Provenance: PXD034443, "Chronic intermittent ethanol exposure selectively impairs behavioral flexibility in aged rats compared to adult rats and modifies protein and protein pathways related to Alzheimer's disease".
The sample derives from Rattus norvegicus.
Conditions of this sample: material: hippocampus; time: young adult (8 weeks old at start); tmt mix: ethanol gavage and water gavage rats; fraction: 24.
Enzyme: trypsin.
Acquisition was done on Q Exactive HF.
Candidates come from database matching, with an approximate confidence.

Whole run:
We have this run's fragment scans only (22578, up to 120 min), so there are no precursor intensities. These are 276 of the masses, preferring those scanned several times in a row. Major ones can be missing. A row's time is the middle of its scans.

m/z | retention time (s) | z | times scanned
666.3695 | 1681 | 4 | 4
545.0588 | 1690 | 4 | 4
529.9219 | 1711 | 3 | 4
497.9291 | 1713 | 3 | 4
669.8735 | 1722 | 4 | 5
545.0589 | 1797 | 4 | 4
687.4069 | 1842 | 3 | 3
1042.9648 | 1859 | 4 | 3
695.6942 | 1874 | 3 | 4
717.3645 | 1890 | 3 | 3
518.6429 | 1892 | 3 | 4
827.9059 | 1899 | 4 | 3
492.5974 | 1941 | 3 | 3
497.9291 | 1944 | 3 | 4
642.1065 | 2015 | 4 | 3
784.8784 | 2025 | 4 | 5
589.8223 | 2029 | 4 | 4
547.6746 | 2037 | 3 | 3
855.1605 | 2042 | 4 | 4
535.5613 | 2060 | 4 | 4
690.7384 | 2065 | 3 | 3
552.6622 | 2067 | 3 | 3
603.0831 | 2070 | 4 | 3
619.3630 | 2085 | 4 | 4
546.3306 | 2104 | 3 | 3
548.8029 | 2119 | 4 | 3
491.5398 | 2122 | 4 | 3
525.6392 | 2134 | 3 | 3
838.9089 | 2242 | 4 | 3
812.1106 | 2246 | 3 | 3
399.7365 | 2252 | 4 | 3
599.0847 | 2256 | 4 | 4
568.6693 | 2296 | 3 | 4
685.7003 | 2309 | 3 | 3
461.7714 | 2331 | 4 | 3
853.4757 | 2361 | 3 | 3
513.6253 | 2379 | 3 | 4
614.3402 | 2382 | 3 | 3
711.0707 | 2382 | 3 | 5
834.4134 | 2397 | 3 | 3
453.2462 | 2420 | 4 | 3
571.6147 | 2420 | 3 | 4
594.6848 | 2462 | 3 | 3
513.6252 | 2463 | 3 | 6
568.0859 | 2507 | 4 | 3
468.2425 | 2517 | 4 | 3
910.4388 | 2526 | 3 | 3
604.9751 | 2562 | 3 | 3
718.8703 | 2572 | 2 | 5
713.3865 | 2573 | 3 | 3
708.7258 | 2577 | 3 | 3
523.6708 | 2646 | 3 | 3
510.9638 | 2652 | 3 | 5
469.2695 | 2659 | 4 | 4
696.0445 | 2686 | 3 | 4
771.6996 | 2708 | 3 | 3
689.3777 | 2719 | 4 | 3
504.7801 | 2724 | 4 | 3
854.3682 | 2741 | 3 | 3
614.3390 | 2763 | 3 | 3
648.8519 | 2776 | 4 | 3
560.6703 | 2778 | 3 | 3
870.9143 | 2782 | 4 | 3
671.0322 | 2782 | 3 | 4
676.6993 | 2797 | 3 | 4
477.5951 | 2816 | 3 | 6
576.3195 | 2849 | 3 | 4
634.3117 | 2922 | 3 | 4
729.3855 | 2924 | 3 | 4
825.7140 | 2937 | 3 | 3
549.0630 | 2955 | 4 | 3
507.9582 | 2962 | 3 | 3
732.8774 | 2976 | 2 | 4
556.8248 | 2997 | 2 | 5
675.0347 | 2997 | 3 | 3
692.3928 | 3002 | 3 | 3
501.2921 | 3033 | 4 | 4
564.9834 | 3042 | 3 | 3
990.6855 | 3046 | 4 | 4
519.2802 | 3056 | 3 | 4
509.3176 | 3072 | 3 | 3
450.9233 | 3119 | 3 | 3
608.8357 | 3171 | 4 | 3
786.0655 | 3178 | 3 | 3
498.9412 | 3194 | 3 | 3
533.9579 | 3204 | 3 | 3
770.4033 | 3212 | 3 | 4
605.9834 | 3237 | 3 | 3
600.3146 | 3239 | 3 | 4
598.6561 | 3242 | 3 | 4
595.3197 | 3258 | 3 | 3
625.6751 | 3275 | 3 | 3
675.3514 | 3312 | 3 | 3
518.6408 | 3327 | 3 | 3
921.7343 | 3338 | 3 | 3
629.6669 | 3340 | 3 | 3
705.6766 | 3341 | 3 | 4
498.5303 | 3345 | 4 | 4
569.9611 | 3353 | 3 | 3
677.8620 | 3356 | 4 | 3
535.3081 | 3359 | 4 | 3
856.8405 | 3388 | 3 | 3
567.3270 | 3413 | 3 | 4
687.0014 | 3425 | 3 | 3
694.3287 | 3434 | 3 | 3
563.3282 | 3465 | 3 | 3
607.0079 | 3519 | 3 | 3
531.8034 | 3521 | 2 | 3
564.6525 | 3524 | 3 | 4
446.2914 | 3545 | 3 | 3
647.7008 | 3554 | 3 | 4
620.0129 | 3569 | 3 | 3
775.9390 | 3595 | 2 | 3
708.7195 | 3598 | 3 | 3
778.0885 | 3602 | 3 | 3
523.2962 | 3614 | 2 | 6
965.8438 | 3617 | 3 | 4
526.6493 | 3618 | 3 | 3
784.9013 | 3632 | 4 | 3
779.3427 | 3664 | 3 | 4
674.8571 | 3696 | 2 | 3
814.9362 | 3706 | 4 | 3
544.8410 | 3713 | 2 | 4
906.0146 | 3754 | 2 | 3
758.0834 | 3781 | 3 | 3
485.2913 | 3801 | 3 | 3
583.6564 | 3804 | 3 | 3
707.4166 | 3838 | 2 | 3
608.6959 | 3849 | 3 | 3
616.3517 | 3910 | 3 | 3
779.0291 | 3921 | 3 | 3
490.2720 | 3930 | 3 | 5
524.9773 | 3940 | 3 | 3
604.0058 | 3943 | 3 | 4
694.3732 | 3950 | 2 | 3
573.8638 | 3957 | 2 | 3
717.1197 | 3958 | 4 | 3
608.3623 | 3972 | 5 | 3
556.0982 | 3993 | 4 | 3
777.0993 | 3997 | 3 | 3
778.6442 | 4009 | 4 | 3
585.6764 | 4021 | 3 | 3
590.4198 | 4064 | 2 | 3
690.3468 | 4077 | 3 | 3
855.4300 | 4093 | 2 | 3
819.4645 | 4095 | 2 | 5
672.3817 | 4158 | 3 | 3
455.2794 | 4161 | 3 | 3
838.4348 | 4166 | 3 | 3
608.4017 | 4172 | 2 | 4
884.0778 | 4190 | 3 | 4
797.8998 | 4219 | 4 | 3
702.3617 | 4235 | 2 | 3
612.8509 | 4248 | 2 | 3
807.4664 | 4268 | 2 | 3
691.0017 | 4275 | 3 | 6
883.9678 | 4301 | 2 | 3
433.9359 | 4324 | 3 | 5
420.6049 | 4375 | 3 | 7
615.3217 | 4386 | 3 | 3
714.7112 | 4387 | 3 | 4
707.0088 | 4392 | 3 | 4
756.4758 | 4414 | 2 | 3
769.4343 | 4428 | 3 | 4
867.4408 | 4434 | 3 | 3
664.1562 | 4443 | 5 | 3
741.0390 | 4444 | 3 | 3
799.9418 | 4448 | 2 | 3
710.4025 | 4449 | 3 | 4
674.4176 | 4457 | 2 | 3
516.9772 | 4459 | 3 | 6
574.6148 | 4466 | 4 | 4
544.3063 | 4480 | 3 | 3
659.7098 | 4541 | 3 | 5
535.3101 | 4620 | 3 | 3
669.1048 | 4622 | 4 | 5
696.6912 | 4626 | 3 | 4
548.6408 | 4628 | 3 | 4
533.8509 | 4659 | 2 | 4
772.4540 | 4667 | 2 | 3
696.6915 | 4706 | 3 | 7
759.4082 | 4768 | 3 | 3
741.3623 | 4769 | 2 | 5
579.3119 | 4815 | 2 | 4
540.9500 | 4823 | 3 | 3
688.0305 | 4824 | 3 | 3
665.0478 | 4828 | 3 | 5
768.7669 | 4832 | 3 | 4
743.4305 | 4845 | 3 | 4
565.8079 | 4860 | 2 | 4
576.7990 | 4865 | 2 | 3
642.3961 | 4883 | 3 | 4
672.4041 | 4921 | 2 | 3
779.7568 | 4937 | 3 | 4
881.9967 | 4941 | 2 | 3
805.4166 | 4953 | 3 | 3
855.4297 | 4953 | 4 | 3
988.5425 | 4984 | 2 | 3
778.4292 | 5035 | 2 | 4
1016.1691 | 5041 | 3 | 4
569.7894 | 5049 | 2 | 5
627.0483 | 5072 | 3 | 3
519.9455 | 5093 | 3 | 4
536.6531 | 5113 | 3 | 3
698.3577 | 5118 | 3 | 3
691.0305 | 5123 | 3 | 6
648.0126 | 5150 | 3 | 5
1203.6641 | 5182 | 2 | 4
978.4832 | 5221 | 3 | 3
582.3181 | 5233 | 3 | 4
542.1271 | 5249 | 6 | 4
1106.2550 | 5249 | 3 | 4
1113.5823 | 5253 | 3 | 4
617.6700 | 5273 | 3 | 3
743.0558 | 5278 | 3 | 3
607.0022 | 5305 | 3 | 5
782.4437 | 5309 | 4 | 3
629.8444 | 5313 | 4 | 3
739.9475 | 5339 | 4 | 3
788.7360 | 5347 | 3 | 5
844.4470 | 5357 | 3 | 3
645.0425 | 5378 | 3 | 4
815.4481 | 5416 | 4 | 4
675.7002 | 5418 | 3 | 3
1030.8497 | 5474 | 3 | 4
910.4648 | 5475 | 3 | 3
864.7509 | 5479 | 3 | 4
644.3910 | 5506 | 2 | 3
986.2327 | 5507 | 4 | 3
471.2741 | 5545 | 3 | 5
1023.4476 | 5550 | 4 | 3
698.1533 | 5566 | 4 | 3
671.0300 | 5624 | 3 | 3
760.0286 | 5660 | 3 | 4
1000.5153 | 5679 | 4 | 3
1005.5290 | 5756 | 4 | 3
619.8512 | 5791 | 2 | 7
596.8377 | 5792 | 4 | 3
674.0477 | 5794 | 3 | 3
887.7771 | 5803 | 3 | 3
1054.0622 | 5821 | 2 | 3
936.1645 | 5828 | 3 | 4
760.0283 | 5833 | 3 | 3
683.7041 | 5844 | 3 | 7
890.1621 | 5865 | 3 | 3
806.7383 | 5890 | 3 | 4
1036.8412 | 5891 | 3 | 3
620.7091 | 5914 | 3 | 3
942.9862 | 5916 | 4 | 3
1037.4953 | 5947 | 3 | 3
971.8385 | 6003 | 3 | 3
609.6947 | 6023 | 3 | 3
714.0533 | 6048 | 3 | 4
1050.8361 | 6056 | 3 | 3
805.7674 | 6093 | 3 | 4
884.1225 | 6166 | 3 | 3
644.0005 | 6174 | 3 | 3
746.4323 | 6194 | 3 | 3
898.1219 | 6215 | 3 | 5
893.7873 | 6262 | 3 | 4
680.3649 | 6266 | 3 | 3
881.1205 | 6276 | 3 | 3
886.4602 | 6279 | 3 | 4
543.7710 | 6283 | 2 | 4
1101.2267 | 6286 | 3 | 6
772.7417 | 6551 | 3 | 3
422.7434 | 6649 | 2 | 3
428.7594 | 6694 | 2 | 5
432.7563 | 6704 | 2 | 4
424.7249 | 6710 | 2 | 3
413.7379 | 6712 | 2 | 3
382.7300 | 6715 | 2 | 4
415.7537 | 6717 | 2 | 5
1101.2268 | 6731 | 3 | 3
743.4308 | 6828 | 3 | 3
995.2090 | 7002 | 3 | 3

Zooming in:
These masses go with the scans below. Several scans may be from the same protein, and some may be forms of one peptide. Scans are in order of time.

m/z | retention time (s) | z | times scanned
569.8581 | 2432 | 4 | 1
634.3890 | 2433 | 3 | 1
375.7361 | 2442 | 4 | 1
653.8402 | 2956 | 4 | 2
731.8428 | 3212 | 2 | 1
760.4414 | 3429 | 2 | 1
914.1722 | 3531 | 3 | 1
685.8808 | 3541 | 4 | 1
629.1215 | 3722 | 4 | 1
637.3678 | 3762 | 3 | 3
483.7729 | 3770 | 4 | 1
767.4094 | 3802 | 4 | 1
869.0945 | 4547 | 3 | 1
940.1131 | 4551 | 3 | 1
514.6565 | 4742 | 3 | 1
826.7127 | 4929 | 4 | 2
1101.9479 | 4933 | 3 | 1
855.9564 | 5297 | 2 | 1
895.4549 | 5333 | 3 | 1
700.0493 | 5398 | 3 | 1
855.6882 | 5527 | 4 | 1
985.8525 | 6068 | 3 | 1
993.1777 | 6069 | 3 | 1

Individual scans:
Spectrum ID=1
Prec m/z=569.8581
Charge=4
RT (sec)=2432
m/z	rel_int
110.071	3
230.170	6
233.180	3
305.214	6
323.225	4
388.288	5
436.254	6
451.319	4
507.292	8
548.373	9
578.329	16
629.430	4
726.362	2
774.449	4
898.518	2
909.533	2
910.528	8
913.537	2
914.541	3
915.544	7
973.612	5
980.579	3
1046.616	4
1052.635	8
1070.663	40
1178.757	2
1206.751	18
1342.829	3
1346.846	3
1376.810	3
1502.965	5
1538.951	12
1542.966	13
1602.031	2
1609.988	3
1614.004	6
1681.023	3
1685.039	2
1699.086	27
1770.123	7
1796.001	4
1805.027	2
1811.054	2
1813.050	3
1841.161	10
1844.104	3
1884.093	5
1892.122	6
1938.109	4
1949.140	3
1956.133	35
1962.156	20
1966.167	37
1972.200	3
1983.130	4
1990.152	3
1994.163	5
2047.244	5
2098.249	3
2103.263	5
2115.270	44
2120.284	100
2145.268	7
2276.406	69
Peak assignments: 2276.406 -> parent | 1070.663 -> y7 | 1699.086 -> y10 | 1206.751 -> b6 | 578.329 -> b3 | 1841.161 -> y12 | 548.373 -> y2 | 507.292 -> b2 | 1770.123 -> y11 | 305.214 -> cleaved tag | 436.254 -> b1 | 1502.965 -> y8 | 973.612 -> y6 | 774.449 -> b5 | 629.430 -> internal PVK[TMTpro] | 451.319 -> y1 | 1178.757 -> a6 | 1602.031 -> y9
Best candidate: [TMTpro]-MAAPVK[TMTpro]PPATRPK[TMTpro]
ID confidence: 99%
Source protein: SLIT-ROBO Rho GTPase-activating protein 2 (Srgap2, D4A208)

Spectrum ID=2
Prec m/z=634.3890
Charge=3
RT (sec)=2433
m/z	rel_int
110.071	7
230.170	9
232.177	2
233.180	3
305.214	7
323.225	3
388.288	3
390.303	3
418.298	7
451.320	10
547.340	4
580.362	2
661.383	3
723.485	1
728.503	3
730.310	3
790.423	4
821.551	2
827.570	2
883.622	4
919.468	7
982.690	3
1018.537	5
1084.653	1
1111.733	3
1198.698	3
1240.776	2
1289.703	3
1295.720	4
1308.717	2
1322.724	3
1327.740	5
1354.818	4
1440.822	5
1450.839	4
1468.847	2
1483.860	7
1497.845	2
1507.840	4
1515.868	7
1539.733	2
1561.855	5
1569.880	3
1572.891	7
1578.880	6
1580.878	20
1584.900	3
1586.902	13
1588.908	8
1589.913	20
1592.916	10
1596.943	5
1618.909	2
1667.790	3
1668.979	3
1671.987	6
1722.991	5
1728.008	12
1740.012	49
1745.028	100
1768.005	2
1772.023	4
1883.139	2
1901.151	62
Peak assignments: 1901.151 -> parent | 451.320 -> y1 | 305.214 -> cleaved tag | 1483.860 -> y7 | 919.468 -> b5 | 418.298 -> b1 | 1018.537 -> b6 | 883.622 -> y2 | 1450.839 -> b7 | 1354.818 -> y6 | 547.340 -> b2 | 790.423 -> b4 | 390.303 -> a1 | 982.690 -> y3 | 1111.733 -> y4 | 661.383 -> b3 | 1240.776 -> y5
Best candidate: [TMTpro]-IENEEVK[TMTpro]K[TMTpro]
ID confidence: 90%
Source protein: SLIT-ROBO Rho GTPase-activating protein 2 (Srgap2, D4A208)

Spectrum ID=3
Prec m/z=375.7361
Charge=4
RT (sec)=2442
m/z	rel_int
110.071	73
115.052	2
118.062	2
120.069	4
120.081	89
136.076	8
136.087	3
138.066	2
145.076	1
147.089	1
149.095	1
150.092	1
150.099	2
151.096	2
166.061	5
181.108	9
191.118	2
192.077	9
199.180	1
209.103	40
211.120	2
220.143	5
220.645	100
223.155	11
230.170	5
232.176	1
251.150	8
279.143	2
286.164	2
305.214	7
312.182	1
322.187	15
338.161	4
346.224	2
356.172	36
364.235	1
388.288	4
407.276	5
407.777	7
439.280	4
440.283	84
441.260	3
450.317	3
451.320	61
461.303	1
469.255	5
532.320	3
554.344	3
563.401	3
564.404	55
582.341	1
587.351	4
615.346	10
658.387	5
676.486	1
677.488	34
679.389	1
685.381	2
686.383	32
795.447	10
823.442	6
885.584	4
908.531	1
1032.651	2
Peak assignments: 120.081 -> imm F | 440.283 -> a1 | 110.071 -> imm H | 451.320 -> y1 | 564.404 -> y2 | 209.103 -> internal AH | 356.172 -> internal FAH | 677.488 -> y3 | 686.383 -> b3 | 322.187 -> internal AHI | 223.155 -> internal HI-CO | 615.346 -> b2 | 795.447 -> a4 | 181.108 -> internal AH-CO | 136.076 -> imm Y | 251.150 -> internal HI | 407.777 -> y4^2 | 305.214 -> cleaved tag | 823.442 -> b4 | 469.255 -> internal FAHI | 658.387 -> a3 | 885.584 -> y5 | 587.351 -> a2 | 1032.651 -> y6 | 364.235 -> internal HII
Best candidate: [TMTpro]-YFAHIIK[TMTpro]
ID confidence: 99%
Source protein: AMP deaminase 2 (Ampd2, Q02356)

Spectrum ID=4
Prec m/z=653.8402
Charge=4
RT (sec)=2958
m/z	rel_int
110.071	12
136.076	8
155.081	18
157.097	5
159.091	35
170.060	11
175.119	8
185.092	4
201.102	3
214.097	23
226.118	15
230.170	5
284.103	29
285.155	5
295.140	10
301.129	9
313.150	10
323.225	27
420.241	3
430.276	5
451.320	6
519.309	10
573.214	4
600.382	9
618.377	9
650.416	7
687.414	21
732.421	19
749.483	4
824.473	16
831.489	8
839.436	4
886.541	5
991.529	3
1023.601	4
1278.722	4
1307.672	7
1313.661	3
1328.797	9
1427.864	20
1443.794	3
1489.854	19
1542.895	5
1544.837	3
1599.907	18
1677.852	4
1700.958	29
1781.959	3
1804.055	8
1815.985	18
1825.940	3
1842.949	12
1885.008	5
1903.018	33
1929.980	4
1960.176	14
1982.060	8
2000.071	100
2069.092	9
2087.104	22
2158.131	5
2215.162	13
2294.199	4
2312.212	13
Peak assignments: 159.091 -> imm W | 687.414 -> y7 | 824.473 -> y8 | 110.071 -> imm H | 600.382 -> y6 | 175.119 -> y1 | 430.276 -> y4 | 839.436 -> y17-H2O^2 | 1677.852 -> y17-H2O
Best candidate: [TMTpro]-WNPGASPSDTGDVSIHSGIIAAR
ID confidence: 60%
Lower-ranked matches: none of these (40%)
Source protein: Glycogen debranching enzyme (Agl, A6HVA9), if the peptide is right
Looks chimeric with: [TMTpro]-DVVNVYEPQLQHHVAQK[TMTpro], charge 4, m/z 653.87; its peaks: 451.320 -> y1 | 519.309 -> b2 | 618.377 -> b3 | 650.416 -> y3 | 732.421 -> b4 | 749.483 -> y4 | 831.489 -> b5 | 886.541 -> y5 | 1023.601 -> y6 | 1489.854 -> y10 | 1781.959 -> y12

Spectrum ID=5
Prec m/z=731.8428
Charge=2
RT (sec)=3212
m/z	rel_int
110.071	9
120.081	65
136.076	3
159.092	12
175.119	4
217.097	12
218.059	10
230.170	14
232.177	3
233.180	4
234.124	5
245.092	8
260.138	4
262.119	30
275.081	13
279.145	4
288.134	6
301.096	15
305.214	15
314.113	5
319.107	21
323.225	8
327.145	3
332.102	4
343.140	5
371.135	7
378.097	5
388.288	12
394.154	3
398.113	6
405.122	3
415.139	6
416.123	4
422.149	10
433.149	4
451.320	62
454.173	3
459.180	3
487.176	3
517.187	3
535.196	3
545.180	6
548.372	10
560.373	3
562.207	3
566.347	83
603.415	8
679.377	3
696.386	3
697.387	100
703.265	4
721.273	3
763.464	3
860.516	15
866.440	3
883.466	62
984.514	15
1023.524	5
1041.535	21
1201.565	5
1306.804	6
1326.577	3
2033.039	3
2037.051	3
Peak assignments: 697.387 -> y3 | 566.347 -> y2 | 120.081 -> imm F | 451.320 -> y1 | 883.466 -> y4 | 262.119 -> b2 | 319.107 -> internal C[Carbamidomethyl]GT | 1041.535 -> y6 | 305.214 -> cleaved tag | 301.096 -> internal C[Carbamidomethyl]GT-H2O | 984.514 -> y5 | 275.081 -> internal NC[Carbamidomethyl] | 159.092 -> imm W | 422.149 -> b3 | 218.059 -> internal C[Carbamidomethyl]G | 245.092 -> b2-NH3 | 288.134 -> internal TW | 1201.565 -> y7 | 1023.524 -> y6-H2O | 234.124 -> a2 | 433.149 -> internal NC[Carbamidomethyl]GT | 260.138 -> internal TW-CO | 332.102 -> internal NC[Carbamidomethyl]G | 562.207 -> b5-H2O | 405.122 -> b3-NH3 | 866.440 -> y4-NH3 | 679.377 -> y3-H2O | 394.154 -> a3
Best candidate: FNC[Carbamidomethyl]GTWMDK[TMTpro]
ID confidence: 99%
Source protein: Glycogen debranching enzyme (Agl, A6HVA9)

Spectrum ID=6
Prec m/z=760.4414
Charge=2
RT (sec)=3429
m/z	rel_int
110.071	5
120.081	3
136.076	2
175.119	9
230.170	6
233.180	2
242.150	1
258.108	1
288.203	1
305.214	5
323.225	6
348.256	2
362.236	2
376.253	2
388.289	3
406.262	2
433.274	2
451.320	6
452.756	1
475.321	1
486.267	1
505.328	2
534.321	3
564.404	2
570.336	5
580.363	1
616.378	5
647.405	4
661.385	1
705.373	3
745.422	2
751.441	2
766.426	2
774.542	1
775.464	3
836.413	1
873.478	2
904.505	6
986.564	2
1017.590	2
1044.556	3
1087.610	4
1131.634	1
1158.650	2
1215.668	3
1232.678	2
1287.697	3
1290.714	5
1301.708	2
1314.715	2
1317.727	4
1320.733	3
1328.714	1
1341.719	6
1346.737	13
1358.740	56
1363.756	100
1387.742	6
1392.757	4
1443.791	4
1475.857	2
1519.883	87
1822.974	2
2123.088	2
Peak assignments: 1519.883 -> parent | 175.119 -> y1 | 904.505 -> b6 | 305.214 -> cleaved tag | 616.378 -> y5 | 647.405 -> b4 | 1087.610 -> y9 | 775.464 -> b5 | 534.321 -> b3 | 1017.590 -> b7 | 1158.650 -> y10 | 751.441 -> parent-H2O^2 | 362.236 -> b1 | 745.422 -> y6 | 986.564 -> y8 | 873.478 -> y7 | 1232.678 -> b9 | 433.274 -> b2 | 288.203 -> y2 | 486.267 -> y4-NH3 | 1131.634 -> b8
Best candidate: [TMTpro]-GATIQELNTIR
ID confidence: 90%
Source protein: Glycerate kinase (Glyctk, Q0VGK3)

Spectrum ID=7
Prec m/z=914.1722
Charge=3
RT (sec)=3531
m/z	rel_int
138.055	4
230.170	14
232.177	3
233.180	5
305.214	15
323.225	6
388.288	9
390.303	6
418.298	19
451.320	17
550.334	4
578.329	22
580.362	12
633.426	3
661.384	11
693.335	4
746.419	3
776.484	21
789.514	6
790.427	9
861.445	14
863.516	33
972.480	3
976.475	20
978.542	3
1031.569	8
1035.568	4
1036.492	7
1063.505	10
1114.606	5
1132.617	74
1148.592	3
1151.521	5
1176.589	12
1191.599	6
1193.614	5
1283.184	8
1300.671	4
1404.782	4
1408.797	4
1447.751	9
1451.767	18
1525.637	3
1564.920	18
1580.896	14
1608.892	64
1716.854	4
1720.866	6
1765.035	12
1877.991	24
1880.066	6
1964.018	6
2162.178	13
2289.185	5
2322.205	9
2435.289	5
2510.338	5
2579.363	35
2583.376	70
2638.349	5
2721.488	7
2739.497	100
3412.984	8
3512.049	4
Peak assignments: 1132.617 -> y8 | 1608.892 -> b9 | 863.516 -> y5 | 1877.991 -> b12 | 578.329 -> b2 | 776.484 -> y4 | 976.475 -> b6 | 418.298 -> b1 | 1564.920 -> y9 | 451.320 -> y1 | 305.214 -> cleaved tag | 1580.896 -> a9 | 861.445 -> b5 | 1765.035 -> y11 | 580.362 -> y2 | 1176.589 -> b8 | 1063.505 -> b7 | 1880.066 -> y12 | 390.303 -> a1 | 1114.606 -> y8-H2O | 550.334 -> a2 | 1035.568 -> y7 | 633.426 -> internal SIK[TMTpro] | 978.542 -> y6 | 1148.592 -> a8 | 746.419 -> b4
Best candidate: [TMTpro]-LC[Carbamidomethyl]PADDSIK[TMTpro]PGDSPVEK[TMTpro]
ID confidence: 99%
Source protein: UPF3B, regulator of nonsense mediated mRNA decay (Upf3b, A0A0U1RRP3)

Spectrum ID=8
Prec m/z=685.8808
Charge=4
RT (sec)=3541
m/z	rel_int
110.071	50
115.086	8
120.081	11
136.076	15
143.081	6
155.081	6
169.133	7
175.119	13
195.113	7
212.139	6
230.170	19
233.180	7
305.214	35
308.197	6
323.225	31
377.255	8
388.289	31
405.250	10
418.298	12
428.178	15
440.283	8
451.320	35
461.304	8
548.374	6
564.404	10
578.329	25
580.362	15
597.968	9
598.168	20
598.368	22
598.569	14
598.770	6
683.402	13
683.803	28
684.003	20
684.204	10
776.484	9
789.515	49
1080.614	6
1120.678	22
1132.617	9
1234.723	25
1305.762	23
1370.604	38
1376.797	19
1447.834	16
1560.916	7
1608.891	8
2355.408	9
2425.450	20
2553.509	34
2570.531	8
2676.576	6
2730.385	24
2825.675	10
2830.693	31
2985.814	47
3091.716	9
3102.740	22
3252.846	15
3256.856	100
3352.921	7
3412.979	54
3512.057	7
Same neutral mass as scan 7, at another charge and at about the same time. Shared peaks include scan 7's b1, b2, b9, y1, y2, y4 and y8.
Peak assignments: 451.320 -> y1 | 305.214 -> cleaved tag | 578.329 -> b2 | 580.362 -> y2 | 418.298 -> b1 | 776.484 -> y4 | 1132.617 -> y8 | 1608.891 -> b9
Best candidate: [TMTpro]-LC[Carbamidomethyl]PADDSIK[TMTpro]PGDSPVEK[TMTpro]
ID confidence: 90%
Source protein: UPF3B, regulator of nonsense mediated mRNA decay (Upf3b, A0A0U1RRP3)

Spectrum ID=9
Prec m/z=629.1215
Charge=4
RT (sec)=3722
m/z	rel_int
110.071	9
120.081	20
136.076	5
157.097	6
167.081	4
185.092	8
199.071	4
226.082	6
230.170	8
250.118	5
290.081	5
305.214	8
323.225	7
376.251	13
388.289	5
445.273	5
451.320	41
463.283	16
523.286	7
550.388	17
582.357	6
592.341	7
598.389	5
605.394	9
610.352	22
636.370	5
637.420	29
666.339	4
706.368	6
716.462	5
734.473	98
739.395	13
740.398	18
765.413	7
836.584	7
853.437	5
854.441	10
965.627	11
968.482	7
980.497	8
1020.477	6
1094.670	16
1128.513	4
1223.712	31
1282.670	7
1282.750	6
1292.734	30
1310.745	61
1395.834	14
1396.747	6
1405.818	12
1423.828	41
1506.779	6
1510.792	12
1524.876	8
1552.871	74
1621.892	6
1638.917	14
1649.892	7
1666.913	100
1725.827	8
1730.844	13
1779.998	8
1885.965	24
Peak assignments: 1666.913 -> b9 | 734.473 -> y4 | 1552.871 -> b8 | 1310.745 -> b6 | 451.320 -> y1 | 1423.828 -> b7 | 1223.712 -> b5 | 1292.734 -> b6-H2O | 637.420 -> y3 | 550.388 -> y2 | 1094.670 -> b4 | 1395.834 -> a7 | 1638.917 -> a9 | 1405.818 -> b7-H2O | 965.627 -> b3 | 1779.998 -> b10 | 185.092 -> internal PS | 305.214 -> cleaved tag | 1524.876 -> a8 | 1649.892 -> b9-NH3 | 836.584 -> b2 | 157.097 -> internal PS-CO | 1282.750 -> a6 | 716.462 -> y4-H2O | 167.081 -> internal PS-H2O
Best candidate: [TMTpro]-VK[TMTpro]EEESLENIPSVK[TMTpro]
ID confidence: 99%
Source protein: Rab3 GTPase-activating protein catalytic subunit (Fragments) (Rab3gap1, P69735)

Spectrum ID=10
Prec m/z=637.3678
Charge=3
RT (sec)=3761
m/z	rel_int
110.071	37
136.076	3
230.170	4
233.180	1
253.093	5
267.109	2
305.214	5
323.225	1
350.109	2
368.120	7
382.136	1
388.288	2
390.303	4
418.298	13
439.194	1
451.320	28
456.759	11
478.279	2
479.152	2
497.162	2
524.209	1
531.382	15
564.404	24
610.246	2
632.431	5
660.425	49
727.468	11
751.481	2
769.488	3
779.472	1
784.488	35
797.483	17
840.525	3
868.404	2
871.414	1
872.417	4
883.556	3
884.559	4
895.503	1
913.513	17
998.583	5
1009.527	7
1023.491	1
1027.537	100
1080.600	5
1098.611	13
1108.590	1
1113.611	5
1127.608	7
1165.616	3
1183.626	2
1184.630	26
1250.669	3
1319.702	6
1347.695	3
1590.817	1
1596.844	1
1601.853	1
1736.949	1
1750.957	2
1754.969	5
Peak assignments: 1027.537 -> b6 | 660.425 -> b3 | 110.071 -> imm H | 784.488 -> y4 | 451.320 -> y1 | 564.404 -> y2 | 797.483 -> b4 | 531.382 -> b2 | 418.298 -> b1 | 456.759 -> b5^2 | 727.468 -> y3 | 368.120 -> internal HDD | 1009.527 -> b6-H2O | 253.093 -> internal HD | 998.583 -> y6 | 305.214 -> cleaved tag | 632.431 -> a3 | 1113.611 -> y7 | 390.303 -> a1 | 136.076 -> imm Y | 769.488 -> a4 | 883.556 -> y5 | 1165.616 -> b8-H2O | 1250.669 -> y8 | 497.162 -> internal EHDD | 1183.626 -> b8 | 267.109 -> internal EH | 1108.590 -> b7-H2O | 382.136 -> internal EHD | 779.472 -> b4-H2O
Best candidate: [TMTpro]-ILEHDDVGYLK[TMTpro]
ID confidence: 99%
Source protein: Ganglioside-induced differentiation-associated protein 1-like 1 (Gdap1l1, B4F774)

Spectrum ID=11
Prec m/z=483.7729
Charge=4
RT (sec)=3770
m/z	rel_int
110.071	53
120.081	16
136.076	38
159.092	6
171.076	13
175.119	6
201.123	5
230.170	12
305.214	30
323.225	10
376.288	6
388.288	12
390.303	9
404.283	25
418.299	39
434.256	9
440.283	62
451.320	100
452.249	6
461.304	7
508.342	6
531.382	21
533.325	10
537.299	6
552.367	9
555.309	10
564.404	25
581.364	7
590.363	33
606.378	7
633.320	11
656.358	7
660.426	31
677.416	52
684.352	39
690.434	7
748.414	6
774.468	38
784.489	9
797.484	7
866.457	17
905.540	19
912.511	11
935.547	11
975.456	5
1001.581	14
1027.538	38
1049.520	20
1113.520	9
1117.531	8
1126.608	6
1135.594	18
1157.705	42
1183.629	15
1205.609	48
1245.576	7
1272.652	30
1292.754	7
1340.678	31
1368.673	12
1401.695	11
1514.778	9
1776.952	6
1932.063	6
Relative to scan 10, this peptide measures about 21.98 Da heavier. Shared peaks include that scan's b1, b2, b3, b4, y1, y2 and y4. Shifted by that mass: that scan's b6 to 1049.520, b8 to 1205.609, y7 to 1135.594, y8 to 1272.652.
Peak assignments: 451.320 -> y1 | 110.071 -> imm H | 1205.609 -> b8 | 418.299 -> b1 | 136.076 -> imm Y | 1340.678 -> a9 | 660.426 -> b3 | 305.214 -> cleaved tag | 1272.652 -> y8 | 564.404 -> y2 | 531.382 -> b2 | 1049.520 -> b6 | 1135.594 -> y7 | 1368.673 -> b9 | 912.511 -> b5 | 1401.695 -> y9 | 390.303 -> a1 | 784.489 -> y4 | 1514.778 -> y10 | 797.484 -> b4 | 1932.063 -> parent
Best candidate: [TMTpro]-ILEHDDVGYLK[TMTpro], carrying a sodium ion in place of a proton (+21.982 Da) at an undetermined site
ID confidence: 90%
Source protein: Ganglioside-induced differentiation-associated protein 1-like 1 (Gdap1l1, B4F774)

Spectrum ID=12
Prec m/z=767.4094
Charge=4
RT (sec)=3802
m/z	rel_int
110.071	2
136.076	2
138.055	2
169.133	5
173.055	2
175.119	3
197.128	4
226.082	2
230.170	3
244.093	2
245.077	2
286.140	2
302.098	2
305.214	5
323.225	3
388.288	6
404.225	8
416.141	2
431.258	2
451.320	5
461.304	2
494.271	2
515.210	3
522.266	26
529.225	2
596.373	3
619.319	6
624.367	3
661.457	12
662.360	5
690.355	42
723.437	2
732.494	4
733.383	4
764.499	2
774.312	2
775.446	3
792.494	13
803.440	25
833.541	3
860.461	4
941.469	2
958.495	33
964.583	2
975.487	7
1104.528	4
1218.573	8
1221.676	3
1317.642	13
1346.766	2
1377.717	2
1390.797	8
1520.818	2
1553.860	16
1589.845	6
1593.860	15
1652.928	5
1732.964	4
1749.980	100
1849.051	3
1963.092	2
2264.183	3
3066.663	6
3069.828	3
Peak assignments: 1749.980 -> y12 | 690.355 -> b4 | 958.495 -> y8 | 522.266 -> b2 | 803.440 -> b5 | 1553.860 -> y10 | 1317.642 -> b10 | 792.494 -> internal PVYK[TMTpro] | 1218.573 -> b9 | 404.225 -> y3 | 1390.797 -> y9 | 975.487 -> b7 | 619.319 -> b3 | 169.133 -> internal VP-CO | 305.214 -> cleaved tag | 1652.928 -> y11 | 662.360 -> a4 | 860.461 -> b6 | 197.128 -> internal VP | 1104.528 -> b8 | 1732.964 -> y12-NH3 | 733.383 -> y6 | 1849.051 -> y13 | 175.119 -> y1 | 596.373 -> internal YK[TMTpro] | 775.446 -> a5 | 2264.183 -> y17 | 416.141 -> internal GDEN | 1963.092 -> y14 | 244.093 -> internal EN | 286.140 -> internal LGD | 941.469 -> y8-NH3 | 245.077 -> internal DE | 302.098 -> internal GDE | 494.271 -> a2 | 226.082 -> internal EN-H2O | 173.055 -> internal GD | 136.076 -> imm Y
Best candidate: [TMTpro]-GC[Carbamidomethyl]PALGDENVPVYK[TMTpro]PQTLDTQR
ID confidence: 99%
Source protein: Choline dehydrogenase, mitochondrial (Chdh, Q6UPE0)

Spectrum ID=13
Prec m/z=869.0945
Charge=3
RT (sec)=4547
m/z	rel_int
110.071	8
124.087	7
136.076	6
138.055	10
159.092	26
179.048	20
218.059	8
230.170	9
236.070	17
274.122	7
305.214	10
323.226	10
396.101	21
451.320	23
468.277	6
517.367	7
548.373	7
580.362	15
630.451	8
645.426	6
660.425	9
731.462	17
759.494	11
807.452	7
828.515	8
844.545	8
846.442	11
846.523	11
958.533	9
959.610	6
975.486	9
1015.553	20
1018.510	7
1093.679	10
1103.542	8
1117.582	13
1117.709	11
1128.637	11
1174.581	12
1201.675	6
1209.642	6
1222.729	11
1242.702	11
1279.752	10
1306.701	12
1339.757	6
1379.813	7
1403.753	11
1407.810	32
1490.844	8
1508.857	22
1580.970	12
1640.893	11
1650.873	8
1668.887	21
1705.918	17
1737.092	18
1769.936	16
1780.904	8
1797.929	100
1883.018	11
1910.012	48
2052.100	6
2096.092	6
Peak assignments: 1797.929 -> b10 | 1407.810 -> b7 | 159.092 -> imm W | 1508.857 -> b8 | 1668.887 -> b9 | 396.101 -> y3 | 179.048 -> y1 | 236.070 -> y2 | 1769.936 -> a10 | 1222.729 -> b5 | 1640.893 -> a9 | 305.214 -> cleaved tag | 1279.752 -> b6 | 1093.679 -> b4 | 1780.904 -> b10-NH3 | 218.059 -> y2-H2O | 1650.873 -> b9-H2O | 1490.844 -> b8-H2O | 1379.813 -> a7
Best candidate: [TMTpro]-K[TMTpro]LENEGQTC[Carbamidomethyl]ELWLC[Carbamidomethyl]GC[Carbamidomethyl]
ID confidence: 99%
Source protein: Ganglioside-induced differentiation-associated protein 1-like 1 (Gdap1l1, B4F774)

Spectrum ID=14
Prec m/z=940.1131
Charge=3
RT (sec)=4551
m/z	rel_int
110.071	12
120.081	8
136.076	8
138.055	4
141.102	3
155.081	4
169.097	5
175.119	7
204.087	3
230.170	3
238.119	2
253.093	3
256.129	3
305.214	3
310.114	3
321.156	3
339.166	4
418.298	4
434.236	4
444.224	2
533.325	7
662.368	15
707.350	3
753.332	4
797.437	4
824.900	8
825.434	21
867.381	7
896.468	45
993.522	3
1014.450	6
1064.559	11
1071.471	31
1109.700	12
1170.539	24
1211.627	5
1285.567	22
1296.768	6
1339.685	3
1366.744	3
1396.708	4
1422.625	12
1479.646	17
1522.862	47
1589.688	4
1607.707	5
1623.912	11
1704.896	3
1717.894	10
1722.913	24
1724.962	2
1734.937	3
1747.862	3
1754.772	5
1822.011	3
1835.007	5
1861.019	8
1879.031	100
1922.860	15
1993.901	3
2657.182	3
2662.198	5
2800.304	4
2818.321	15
Peak assignments: 896.468 -> b5 | 1071.471 -> y9 | 1170.539 -> y10 | 1285.567 -> y11 | 825.434 -> b4 | 1479.646 -> y13 | 2818.321 -> parent | 1922.860 -> y17 | 662.368 -> b3 | 110.071 -> imm H | 1422.625 -> y12 | 1064.559 -> b7 | 824.900 -> b12^2 | 120.081 -> imm F | 136.076 -> imm Y | 175.119 -> y1 | 533.325 -> b2 | 867.381 -> y7 | 1014.450 -> y8 | 1211.627 -> b8 | 169.097 -> internal AP | 1754.772 -> y15 | 1607.707 -> y14 | 1396.708 -> b10 | 797.437 -> a4 | 418.298 -> b1 | 1589.688 -> y14-H2O | 434.236 -> y4 | 1339.685 -> b9 | 1993.901 -> y18 | 707.350 -> y6 | 310.114 -> internal GHD | 253.093 -> internal HD | 1747.862 -> b13 | 305.214 -> cleaved tag | 141.102 -> internal AP-CO | 993.522 -> b6 | 444.224 -> internal PAFQ
Best candidate: [TMTpro]-LDEYAPAFQGHDVGFC[Carbamidomethyl]C[Carbamidomethyl]LGTTR
ID confidence: 99%
Source protein: Protein HTATIP2 (Htatip2, B0BNF8)

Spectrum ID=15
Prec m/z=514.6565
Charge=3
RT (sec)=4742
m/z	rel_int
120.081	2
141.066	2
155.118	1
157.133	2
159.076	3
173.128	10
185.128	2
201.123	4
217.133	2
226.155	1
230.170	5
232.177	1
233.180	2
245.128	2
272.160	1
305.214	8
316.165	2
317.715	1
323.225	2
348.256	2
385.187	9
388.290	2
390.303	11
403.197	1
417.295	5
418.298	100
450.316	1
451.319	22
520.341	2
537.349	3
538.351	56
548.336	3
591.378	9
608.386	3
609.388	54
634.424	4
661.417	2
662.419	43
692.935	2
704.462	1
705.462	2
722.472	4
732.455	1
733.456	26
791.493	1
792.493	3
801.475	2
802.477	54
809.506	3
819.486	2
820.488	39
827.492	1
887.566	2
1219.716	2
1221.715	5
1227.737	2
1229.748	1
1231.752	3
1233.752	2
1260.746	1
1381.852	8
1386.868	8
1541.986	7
Peak assignments: 418.298 -> b1 | 538.351 -> y2 | 609.388 -> y3 | 802.477 -> b5-H2O | 662.419 -> b3 | 820.488 -> b5 | 733.456 -> b4 | 451.319 -> y1 | 390.303 -> a1 | 173.128 -> internal SI-CO | 591.378 -> y3-H2O | 305.214 -> cleaved tag | 634.424 -> a3 | 722.472 -> y4 | 201.123 -> internal SI | 809.506 -> y5 | 792.493 -> a5 | 159.076 -> internal AS | 245.128 -> internal PF | 217.133 -> internal PF-CO | 705.462 -> a4 | 141.066 -> internal AS-H2O | 120.081 -> imm F | 157.133 -> internal IA-CO | 316.165 -> internal PFA | 520.341 -> y2-H2O | 185.128 -> internal IA | 403.197 -> internal PFAS | 704.462 -> y4-H2O | 272.160 -> internal ASI | 791.493 -> y5-H2O
Best candidate: [TMTpro]-IPFASIASK[TMTpro]
ID confidence: 99%
Source protein: Glycogen debranching enzyme (Agl, A6HVA9)

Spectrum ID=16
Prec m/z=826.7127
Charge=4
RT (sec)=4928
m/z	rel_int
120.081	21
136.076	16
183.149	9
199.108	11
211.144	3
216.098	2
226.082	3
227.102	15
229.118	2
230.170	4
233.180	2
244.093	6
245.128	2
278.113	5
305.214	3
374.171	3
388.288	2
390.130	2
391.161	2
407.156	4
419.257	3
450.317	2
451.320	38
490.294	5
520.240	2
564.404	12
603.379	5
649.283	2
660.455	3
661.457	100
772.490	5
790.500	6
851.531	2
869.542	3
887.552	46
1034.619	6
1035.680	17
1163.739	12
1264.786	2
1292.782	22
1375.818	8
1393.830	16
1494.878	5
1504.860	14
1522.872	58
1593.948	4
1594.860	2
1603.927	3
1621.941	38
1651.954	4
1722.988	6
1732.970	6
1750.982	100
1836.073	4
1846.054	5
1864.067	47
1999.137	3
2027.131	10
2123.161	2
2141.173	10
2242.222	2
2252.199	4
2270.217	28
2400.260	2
Peak assignments: 1750.982 -> b10 | 661.457 -> y3 | 1522.872 -> b8 | 1864.067 -> b11 | 887.552 -> y5 | 1621.941 -> b9 | 451.320 -> y1 | 2270.217 -> b14 | 1292.782 -> b6 | 120.081 -> imm F | 1035.680 -> b4 | 1393.830 -> b7 | 136.076 -> imm Y | 227.102 -> internal PE | 1504.860 -> b8-H2O | 1163.739 -> b5 | 564.404 -> y2 | 199.108 -> internal PE-CO | 2141.173 -> b13 | 2027.131 -> b12 | 183.149 -> internal PI-CO | 1375.818 -> b7-H2O | 1732.970 -> b10-H2O | 1722.988 -> a10 | 244.093 -> internal NE | 790.500 -> y4 | 1034.619 -> y6 | 1494.878 -> a8 | 278.113 -> internal YN | 772.490 -> y4-H2O | 490.294 -> b2 | 603.379 -> b3 | 1846.054 -> b11-H2O | 407.156 -> internal YNE | 1593.948 -> a9 | 2252.199 -> b14-H2O | 1836.073 -> a11 | 226.082 -> internal NE-H2O | 869.542 -> y5-H2O | 1999.137 -> a12 | 305.214 -> cleaved tag | 1603.927 -> b9-H2O | 211.144 -> internal PI | 419.257 -> b1 | 374.171 -> internal EFP | 520.240 -> internal ELYN | 391.161 -> internal NEF | 229.118 -> internal EV | 2400.260 -> b15-NH3 | 2123.161 -> b13-H2O | 2242.222 -> a14 | 1264.786 -> a6 | 216.098 -> internal NE-CO | 245.128 -> internal FP
Best candidate: [TMTpro]-NALK[TMTpro]QETEVELYNEFPEPIK[TMTpro]
ID confidence: 99%
Source protein: Ras-related protein Rab-7a (Rab7a, P09527)

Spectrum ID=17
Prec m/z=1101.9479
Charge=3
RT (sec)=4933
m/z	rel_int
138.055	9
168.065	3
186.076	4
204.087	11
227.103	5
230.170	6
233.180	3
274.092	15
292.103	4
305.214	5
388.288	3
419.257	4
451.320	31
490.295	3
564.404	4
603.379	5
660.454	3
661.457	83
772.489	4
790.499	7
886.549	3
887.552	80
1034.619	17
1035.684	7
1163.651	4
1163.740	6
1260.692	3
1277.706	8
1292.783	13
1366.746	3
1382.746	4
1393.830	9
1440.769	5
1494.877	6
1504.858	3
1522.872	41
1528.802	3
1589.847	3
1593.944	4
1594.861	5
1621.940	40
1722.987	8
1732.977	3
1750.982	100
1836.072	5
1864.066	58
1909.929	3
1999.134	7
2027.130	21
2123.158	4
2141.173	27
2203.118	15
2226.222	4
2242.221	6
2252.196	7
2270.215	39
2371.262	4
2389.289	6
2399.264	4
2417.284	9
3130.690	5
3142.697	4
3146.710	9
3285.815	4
The same neutral mass as scan 16, at another charge and at about the same time. The peaks in common include that scan's b13, b14, y1, y2, y3, y4, y5 and y6.
Peak assignments: 1750.982 -> b10 | 661.457 -> y3 | 887.552 -> y5 | 1864.066 -> b11 | 1522.872 -> b8 | 1621.940 -> b9 | 2270.215 -> b14 | 451.320 -> y1 | 2141.173 -> b13 | 2027.130 -> b12 | 1034.619 -> y6 | 1292.783 -> b6 | 2417.284 -> b15 | 1393.830 -> b7 | 1722.987 -> a10 | 1277.706 -> y8 | 1035.684 -> b4 | 2252.196 -> b14-H2O | 790.499 -> y4 | 1999.134 -> a12 | 2389.289 -> a15 | 1494.877 -> a8 | 1163.740 -> b5 | 2242.221 -> a14 | 1440.769 -> y9 | 603.379 -> b3 | 1836.072 -> a11 | 227.103 -> internal PE | 305.214 -> cleaved tag | 1593.944 -> a9 | 2399.264 -> b15-H2O | 419.257 -> b1 | 564.404 -> y2 | 772.489 -> y4-H2O | 2123.158 -> b13-H2O | 1732.977 -> b10-H2O | 1504.858 -> b8-H2O | 490.295 -> b2
Best candidate: [TMTpro]-NALK[TMTpro]QETEVELYNEFPEPIK[TMTpro]
ID confidence: 99%
Source protein: Ras-related protein Rab-7a (Rab7a, P09527)

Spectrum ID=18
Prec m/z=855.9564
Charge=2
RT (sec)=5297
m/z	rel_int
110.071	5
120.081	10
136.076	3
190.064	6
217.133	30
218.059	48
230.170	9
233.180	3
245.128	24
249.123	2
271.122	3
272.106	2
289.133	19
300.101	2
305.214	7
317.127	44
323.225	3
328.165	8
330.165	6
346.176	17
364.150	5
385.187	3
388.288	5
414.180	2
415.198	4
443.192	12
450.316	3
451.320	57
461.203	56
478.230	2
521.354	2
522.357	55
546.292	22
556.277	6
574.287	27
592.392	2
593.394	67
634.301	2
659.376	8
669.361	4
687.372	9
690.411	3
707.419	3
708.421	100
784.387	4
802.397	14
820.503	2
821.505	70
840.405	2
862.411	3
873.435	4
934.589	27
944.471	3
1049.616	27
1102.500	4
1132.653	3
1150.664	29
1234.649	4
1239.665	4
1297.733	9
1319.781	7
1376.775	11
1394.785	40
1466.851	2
Peak assignments: 708.421 -> y4 | 821.505 -> y5 | 593.394 -> y3 | 451.320 -> y1 | 461.203 -> internal PFTD | 522.357 -> y2 | 218.059 -> b2 | 317.127 -> b3 | 1394.785 -> y10 | 217.133 -> internal PF-CO | 1150.664 -> y8 | 574.287 -> internal PFTDL | 934.589 -> y6 | 1049.616 -> y7 | 245.128 -> internal PF | 289.133 -> a3 | 346.176 -> internal PFT | 1376.775 -> y10-H2O | 120.081 -> imm F | 687.372 -> internal PFTDLL | 1297.733 -> y9 | 328.165 -> internal PFT-H2O | 305.214 -> cleaved tag | 330.165 -> internal TDL | 190.064 -> a2 | 364.150 -> internal FTD | 690.411 -> y4-H2O | 1132.653 -> y8-H2O | 414.180 -> b4 | 249.123 -> internal FT
Best candidate: C[Carbamidomethyl]GVPFTDLLDAAK[TMTpro]
ID confidence: 99%
Source protein: AMP deaminase 2 (Ampd2, Q02356)

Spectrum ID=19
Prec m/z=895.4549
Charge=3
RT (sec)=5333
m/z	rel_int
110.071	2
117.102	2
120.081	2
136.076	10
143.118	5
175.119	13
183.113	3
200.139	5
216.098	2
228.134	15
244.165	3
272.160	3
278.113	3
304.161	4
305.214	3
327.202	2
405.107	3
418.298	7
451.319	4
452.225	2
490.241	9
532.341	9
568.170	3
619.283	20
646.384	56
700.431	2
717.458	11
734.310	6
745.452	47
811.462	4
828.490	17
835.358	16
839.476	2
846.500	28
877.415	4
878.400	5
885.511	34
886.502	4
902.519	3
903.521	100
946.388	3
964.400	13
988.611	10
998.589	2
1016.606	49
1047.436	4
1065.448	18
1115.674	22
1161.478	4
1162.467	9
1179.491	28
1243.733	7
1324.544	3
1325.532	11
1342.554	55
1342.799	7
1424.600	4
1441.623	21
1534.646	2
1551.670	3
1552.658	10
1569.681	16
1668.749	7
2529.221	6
Peak assignments: 903.521 -> b6 | 646.384 -> b3 | 1342.554 -> y10 | 1016.606 -> b7 | 745.452 -> b4 | 885.511 -> b6-H2O | 1179.491 -> y9 | 846.500 -> b5 | 1115.674 -> b8 | 1441.623 -> y11 | 619.283 -> y4 | 1065.448 -> y8 | 828.490 -> b5-H2O | 835.358 -> y6 | 1569.681 -> y12 | 228.134 -> internal VQ | 964.400 -> y7 | 175.119 -> y1 | 1325.532 -> y10-NH3 | 717.458 -> a4 | 988.611 -> a7 | 136.076 -> imm Y | 1552.658 -> y12-NH3 | 1162.467 -> y9-NH3 | 532.341 -> b2 | 490.241 -> y3 | 1243.733 -> b9 | 418.298 -> b1 | 1668.749 -> y13 | 1342.799 -> b10 | 734.310 -> y5 | 200.139 -> internal VQ-CO | 1424.600 -> y11-NH3 | 1161.478 -> y9-H2O | 886.502 -> b6-NH3 | 304.161 -> y2 | 1047.436 -> y8-H2O | 1324.544 -> y10-H2O | 1551.670 -> y12-H2O | 305.214 -> cleaved tag | 272.160 -> internal TGI | 278.113 -> internal YN | 946.388 -> y7-H2O | 327.202 -> internal VQV | 216.098 -> internal NT | 998.589 -> b7-H2O
Best candidate: [TMTpro]-LNNVTGIVQVYNTETDEWER
ID confidence: 99%
Source protein: Kelch-like family member 26 (Klhl26, A0ABK0LIM8)

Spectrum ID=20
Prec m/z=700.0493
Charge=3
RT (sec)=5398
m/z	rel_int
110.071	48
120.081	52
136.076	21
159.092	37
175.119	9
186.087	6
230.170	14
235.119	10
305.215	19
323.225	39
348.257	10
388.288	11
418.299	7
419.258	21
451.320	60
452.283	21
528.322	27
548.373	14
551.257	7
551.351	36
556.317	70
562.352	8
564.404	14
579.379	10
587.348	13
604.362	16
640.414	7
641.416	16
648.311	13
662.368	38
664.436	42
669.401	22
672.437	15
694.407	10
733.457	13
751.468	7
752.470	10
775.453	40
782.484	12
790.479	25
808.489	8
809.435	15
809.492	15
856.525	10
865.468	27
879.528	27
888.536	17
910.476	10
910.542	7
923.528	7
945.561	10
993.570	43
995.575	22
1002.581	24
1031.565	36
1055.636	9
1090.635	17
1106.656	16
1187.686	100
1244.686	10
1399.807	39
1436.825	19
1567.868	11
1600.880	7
Peak assignments: 451.320 -> y1 | 775.453 -> b4 | 662.368 -> b3 | 159.092 -> imm W | 1002.581 -> b7 | 305.215 -> cleaved tag | 888.536 -> b5 | 809.435 -> y4 | 694.407 -> y3 | 945.561 -> b6 | 910.476 -> y5 | 579.379 -> y2 | 562.352 -> y2-NH3
Best candidate: [TMTpro]-ELDLLGGWTDDQK[TMTpro]
ID confidence: 99%
Source protein: SH3 domain-binding protein 4 (Sh3bp4, Q9JJS5)

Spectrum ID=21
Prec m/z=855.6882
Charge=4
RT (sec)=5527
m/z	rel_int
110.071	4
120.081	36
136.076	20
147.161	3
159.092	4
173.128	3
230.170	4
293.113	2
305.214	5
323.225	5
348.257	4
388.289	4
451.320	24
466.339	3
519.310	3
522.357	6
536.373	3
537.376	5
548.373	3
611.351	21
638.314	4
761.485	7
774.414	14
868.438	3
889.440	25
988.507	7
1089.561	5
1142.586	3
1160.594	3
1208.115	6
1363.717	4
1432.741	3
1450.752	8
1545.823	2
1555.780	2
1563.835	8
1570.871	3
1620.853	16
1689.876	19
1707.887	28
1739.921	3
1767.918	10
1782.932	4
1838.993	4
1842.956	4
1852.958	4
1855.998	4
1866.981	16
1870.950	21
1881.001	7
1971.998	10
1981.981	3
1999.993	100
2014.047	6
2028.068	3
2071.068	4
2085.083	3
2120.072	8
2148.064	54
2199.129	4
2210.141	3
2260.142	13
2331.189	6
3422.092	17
Peak assignments: 1999.993 -> b15 | 120.081 -> imm F | 1707.887 -> b13 | 889.440 -> y4 | 451.320 -> y1 | 611.351 -> y2 | 1870.950 -> b14 | 136.076 -> imm Y | 1689.876 -> b13-H2O | 1620.853 -> b12 | 774.414 -> y3 | 2260.142 -> b17 | 1971.998 -> a15 | 1563.835 -> b11 | 1450.752 -> b10 | 988.507 -> y5 | 1208.115 -> b19-NH3^2 | 2331.189 -> b18 | 305.214 -> cleaved tag | 1089.561 -> y6 | 1842.956 -> a14 | 1363.717 -> b9 | 1142.586 -> y7-H2O | 519.310 -> b2 | 1160.594 -> y7 | 1981.981 -> b15-H2O | 1432.741 -> b10-H2O | 868.438 -> b5 | 293.113 -> internal YE | 1545.823 -> b11-H2O
Best candidate: [TMTpro]-VDAYDRPELSLGSYEFLATVDYC[Carbamidomethyl]K[TMTpro]
ID confidence: 99%
Source protein: SEC24 homolog C, COPII coat complex component (Sec24c, A0A0G2K626)

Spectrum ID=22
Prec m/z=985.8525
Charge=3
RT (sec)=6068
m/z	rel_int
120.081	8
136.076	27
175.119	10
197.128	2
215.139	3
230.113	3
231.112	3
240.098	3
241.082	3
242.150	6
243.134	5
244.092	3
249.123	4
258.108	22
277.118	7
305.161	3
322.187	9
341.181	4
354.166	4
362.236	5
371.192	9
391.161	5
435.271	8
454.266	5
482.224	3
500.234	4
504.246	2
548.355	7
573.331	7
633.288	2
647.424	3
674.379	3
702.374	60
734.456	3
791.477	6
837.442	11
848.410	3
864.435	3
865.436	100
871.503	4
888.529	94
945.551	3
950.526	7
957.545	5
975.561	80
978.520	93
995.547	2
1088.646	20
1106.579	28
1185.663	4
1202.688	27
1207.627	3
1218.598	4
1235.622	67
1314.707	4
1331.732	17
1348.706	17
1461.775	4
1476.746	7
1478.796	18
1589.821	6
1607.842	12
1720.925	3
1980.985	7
Peak assignments: 865.436 -> b5 | 888.529 -> y8 | 978.520 -> b6 | 975.561 -> y9 | 1235.622 -> b8 | 702.374 -> b4 | 1106.579 -> b7 | 1202.688 -> y11 | 136.076 -> imm Y | 258.108 -> internal QE | 1088.646 -> y10 | 1478.796 -> y13 | 1331.732 -> y12 | 1348.706 -> b9 | 1607.842 -> y14 | 837.442 -> a5 | 175.119 -> y1 | 322.187 -> y2 | 371.192 -> internal IQE | 120.081 -> imm F | 435.271 -> y3 | 950.526 -> a6 | 573.331 -> b3 | 548.355 -> y4 | 1980.985 -> b14 | 277.118 -> internal EF | 791.477 -> y7 | 1589.821 -> y14-H2O | 242.150 -> internal IQ | 362.236 -> b1 | 243.134 -> internal EI | 957.545 -> y9-H2O | 391.161 -> internal FEN | 454.266 -> internal PGSVI | 1314.707 -> y12-NH3 | 500.234 -> internal QEIE | 341.181 -> internal PGSV | 249.123 -> internal EF-CO | 871.503 -> y8-NH3 | 1185.663 -> y11-NH3 | 1218.598 -> b8-NH3 | 1461.775 -> y13-NH3 | 647.424 -> y5 | 734.456 -> y6 | 1720.925 -> y15 | 1207.627 -> a8 | 848.410 -> b5-NH3 | 215.139 -> internal EI-CO | 230.113 -> internal QE-CO | 244.092 -> internal NE | 305.161 -> y2-NH3 | 674.379 -> a4 | 240.098 -> internal QE-H2O | 504.246 -> internal FENL
Best candidate: [TMTpro]-GPNEYIQEIEFENLSPGSVIIFR
ID confidence: 99%
Source protein: Glycogen debranching enzyme (Agl, A6HVA9)

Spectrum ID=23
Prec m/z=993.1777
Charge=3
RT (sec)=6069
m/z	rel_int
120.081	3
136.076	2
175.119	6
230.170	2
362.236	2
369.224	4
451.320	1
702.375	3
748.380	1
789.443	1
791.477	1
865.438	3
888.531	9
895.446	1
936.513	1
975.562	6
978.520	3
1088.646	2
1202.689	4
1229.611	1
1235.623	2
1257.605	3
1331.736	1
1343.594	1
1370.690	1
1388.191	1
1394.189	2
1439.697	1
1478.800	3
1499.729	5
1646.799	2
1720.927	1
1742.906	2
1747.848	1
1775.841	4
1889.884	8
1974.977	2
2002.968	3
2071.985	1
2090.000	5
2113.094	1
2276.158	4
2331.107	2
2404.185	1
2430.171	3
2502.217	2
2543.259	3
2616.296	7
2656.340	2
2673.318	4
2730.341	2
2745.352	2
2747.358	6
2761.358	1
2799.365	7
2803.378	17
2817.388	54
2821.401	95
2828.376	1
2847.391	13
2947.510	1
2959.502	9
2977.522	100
Compared with scan 22, this peptide measures about 21.98 Da heavier. Recurring here: that scan's y7, y8, y9, y10, y11, y12, y13 and y15. Moved by the same mass: that scan's b8 to 1257.605, b9 to 1370.690, b14 to 2002.968.
Peak assignments: 2977.522 -> parent | 888.531 -> y8 | 1889.884 -> b13 | 2616.296 -> y22 | 175.119 -> y1 | 975.562 -> y9 | 1499.729 -> b10 | 2090.000 -> b15 | 1202.689 -> y11 | 1775.841 -> b12 | 2276.158 -> y19 | 2002.968 -> b14 | 865.438 -> b5 | 120.081 -> imm F | 1478.800 -> y13 | 1257.605 -> b8 | 702.375 -> b4 | 2543.259 -> b20 | 978.520 -> b6 | 2430.171 -> b19 | 2331.107 -> b18 | 1088.646 -> y10 | 362.236 -> b1 | 1974.977 -> a14 | 2656.340 -> b21 | 1646.799 -> b11 | 136.076 -> imm Y | 2502.217 -> y21-NH3 | 2071.985 -> b15-H2O | 1331.736 -> y12 | 2113.094 -> y18 | 1370.690 -> b9 | 791.477 -> y7 | 1747.848 -> a12 | 1229.611 -> a8 | 1720.927 -> y15
Best candidate: [TMTpro]-GPNEYIQEIEFENLSPGSVIIFR plus a sodium ion in place of a proton (+21.982 Da), site not determined
ID confidence: 90%
Source protein: Glycogen debranching enzyme (Agl, A6HVA9)

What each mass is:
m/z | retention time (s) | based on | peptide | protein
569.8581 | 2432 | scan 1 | [TMTpro]-MAAPVK[TMTpro]PPATRPK[TMTpro] | Srgap2
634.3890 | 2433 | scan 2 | [TMTpro]-IENEEVK[TMTpro]K[TMTpro] | Srgap2
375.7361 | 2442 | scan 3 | [TMTpro]-YFAHIIK[TMTpro] | Ampd2
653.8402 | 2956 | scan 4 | [TMTpro]-WNPGASPSDTGDVSIHSGIIAAR (uncertain) | Agl, if the peptide is right
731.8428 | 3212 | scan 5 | FNC[Carbamidomethyl]GTWMDK[TMTpro] | Agl
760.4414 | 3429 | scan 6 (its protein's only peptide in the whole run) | [TMTpro]-GATIQELNTIR | Glyctk (rests on one peptide)
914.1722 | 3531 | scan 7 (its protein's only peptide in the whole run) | [TMTpro]-LC[Carbamidomethyl]PADDSIK[TMTpro]PGDSPVEK[TMTpro] | Upf3b (rests on one peptide)
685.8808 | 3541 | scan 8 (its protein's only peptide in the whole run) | [TMTpro]-LC[Carbamidomethyl]PADDSIK[TMTpro]PGDSPVEK[TMTpro] | Upf3b (rests on one peptide)
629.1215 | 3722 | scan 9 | [TMTpro]-VK[TMTpro]EEESLENIPSVK[TMTpro] | Rab3gap1
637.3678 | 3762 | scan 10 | [TMTpro]-ILEHDDVGYLK[TMTpro] | Gdap1l1
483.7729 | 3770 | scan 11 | [TMTpro]-ILEHDDVGYLK[TMTpro] + a sodium ion in place of a proton (+21.982 Da) (site open) | Gdap1l1
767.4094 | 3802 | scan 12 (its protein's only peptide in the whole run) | [TMTpro]-GC[Carbamidomethyl]PALGDENVPVYK[TMTpro]PQTLDTQR | Chdh (rests on one peptide)
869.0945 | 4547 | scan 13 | [TMTpro]-K[TMTpro]LENEGQTC[Carbamidomethyl]ELWLC[Carbamidomethyl]GC[Carbamidomethyl] | Gdap1l1
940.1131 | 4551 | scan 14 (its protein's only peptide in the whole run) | [TMTpro]-LDEYAPAFQGHDVGFC[Carbamidomethyl]C[Carbamidomethyl]LGTTR | Htatip2 (rests on one peptide)
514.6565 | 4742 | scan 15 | [TMTpro]-IPFASIASK[TMTpro] | Agl
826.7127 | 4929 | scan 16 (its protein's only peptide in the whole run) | [TMTpro]-NALK[TMTpro]QETEVELYNEFPEPIK[TMTpro] | Rab7a (rests on one peptide)
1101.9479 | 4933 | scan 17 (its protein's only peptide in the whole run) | [TMTpro]-NALK[TMTpro]QETEVELYNEFPEPIK[TMTpro] | Rab7a (rests on one peptide)
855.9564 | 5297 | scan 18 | C[Carbamidomethyl]GVPFTDLLDAAK[TMTpro] | Ampd2
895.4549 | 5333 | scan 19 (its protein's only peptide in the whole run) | [TMTpro]-LNNVTGIVQVYNTETDEWER | Klhl26 (rests on one peptide)
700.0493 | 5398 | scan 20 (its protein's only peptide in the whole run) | [TMTpro]-ELDLLGGWTDDQK[TMTpro] | Sh3bp4 (rests on one peptide)
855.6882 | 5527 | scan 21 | [TMTpro]-VDAYDRPELSLGSYEFLATVDYC[Carbamidomethyl]K[TMTpro] | Sec24c
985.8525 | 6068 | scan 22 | [TMTpro]-GPNEYIQEIEFENLSPGSVIIFR | Agl
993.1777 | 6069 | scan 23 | [TMTpro]-GPNEYIQEIEFENLSPGSVIIFR with a sodium ion in place of a proton (+21.982 Da) (unlocalised) | Agl

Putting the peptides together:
- Scans 1 and 2: 2 peptides of SLIT-ROBO Rho GTPase-activating protein 2 (Srgap2, D4A208). These scans cover residues 382-389 and 1030-1042 of its 1071 residues.
- Scans 3 and 18: 2 peptides of AMP deaminase 2 (Ampd2, Q02356). These scans cover residues 176-188 and 463-469 of its 824 residues.
- Scans 5, 15, 22 and 23: 3 peptides of Glycogen debranching enzyme (Agl, A6HVA9). These scans cover residues 827-849, 890-898 and 1254-1262 of its 1532 residues. Scan 4 may belong here too.
- Scans 10, 11 and 13: 2 peptides of Ganglioside-induced differentiation-associated protein 1-like 1 (Gdap1l1, B4F774). These scans cover residues 228-238 and 259-274 of its 377 residues.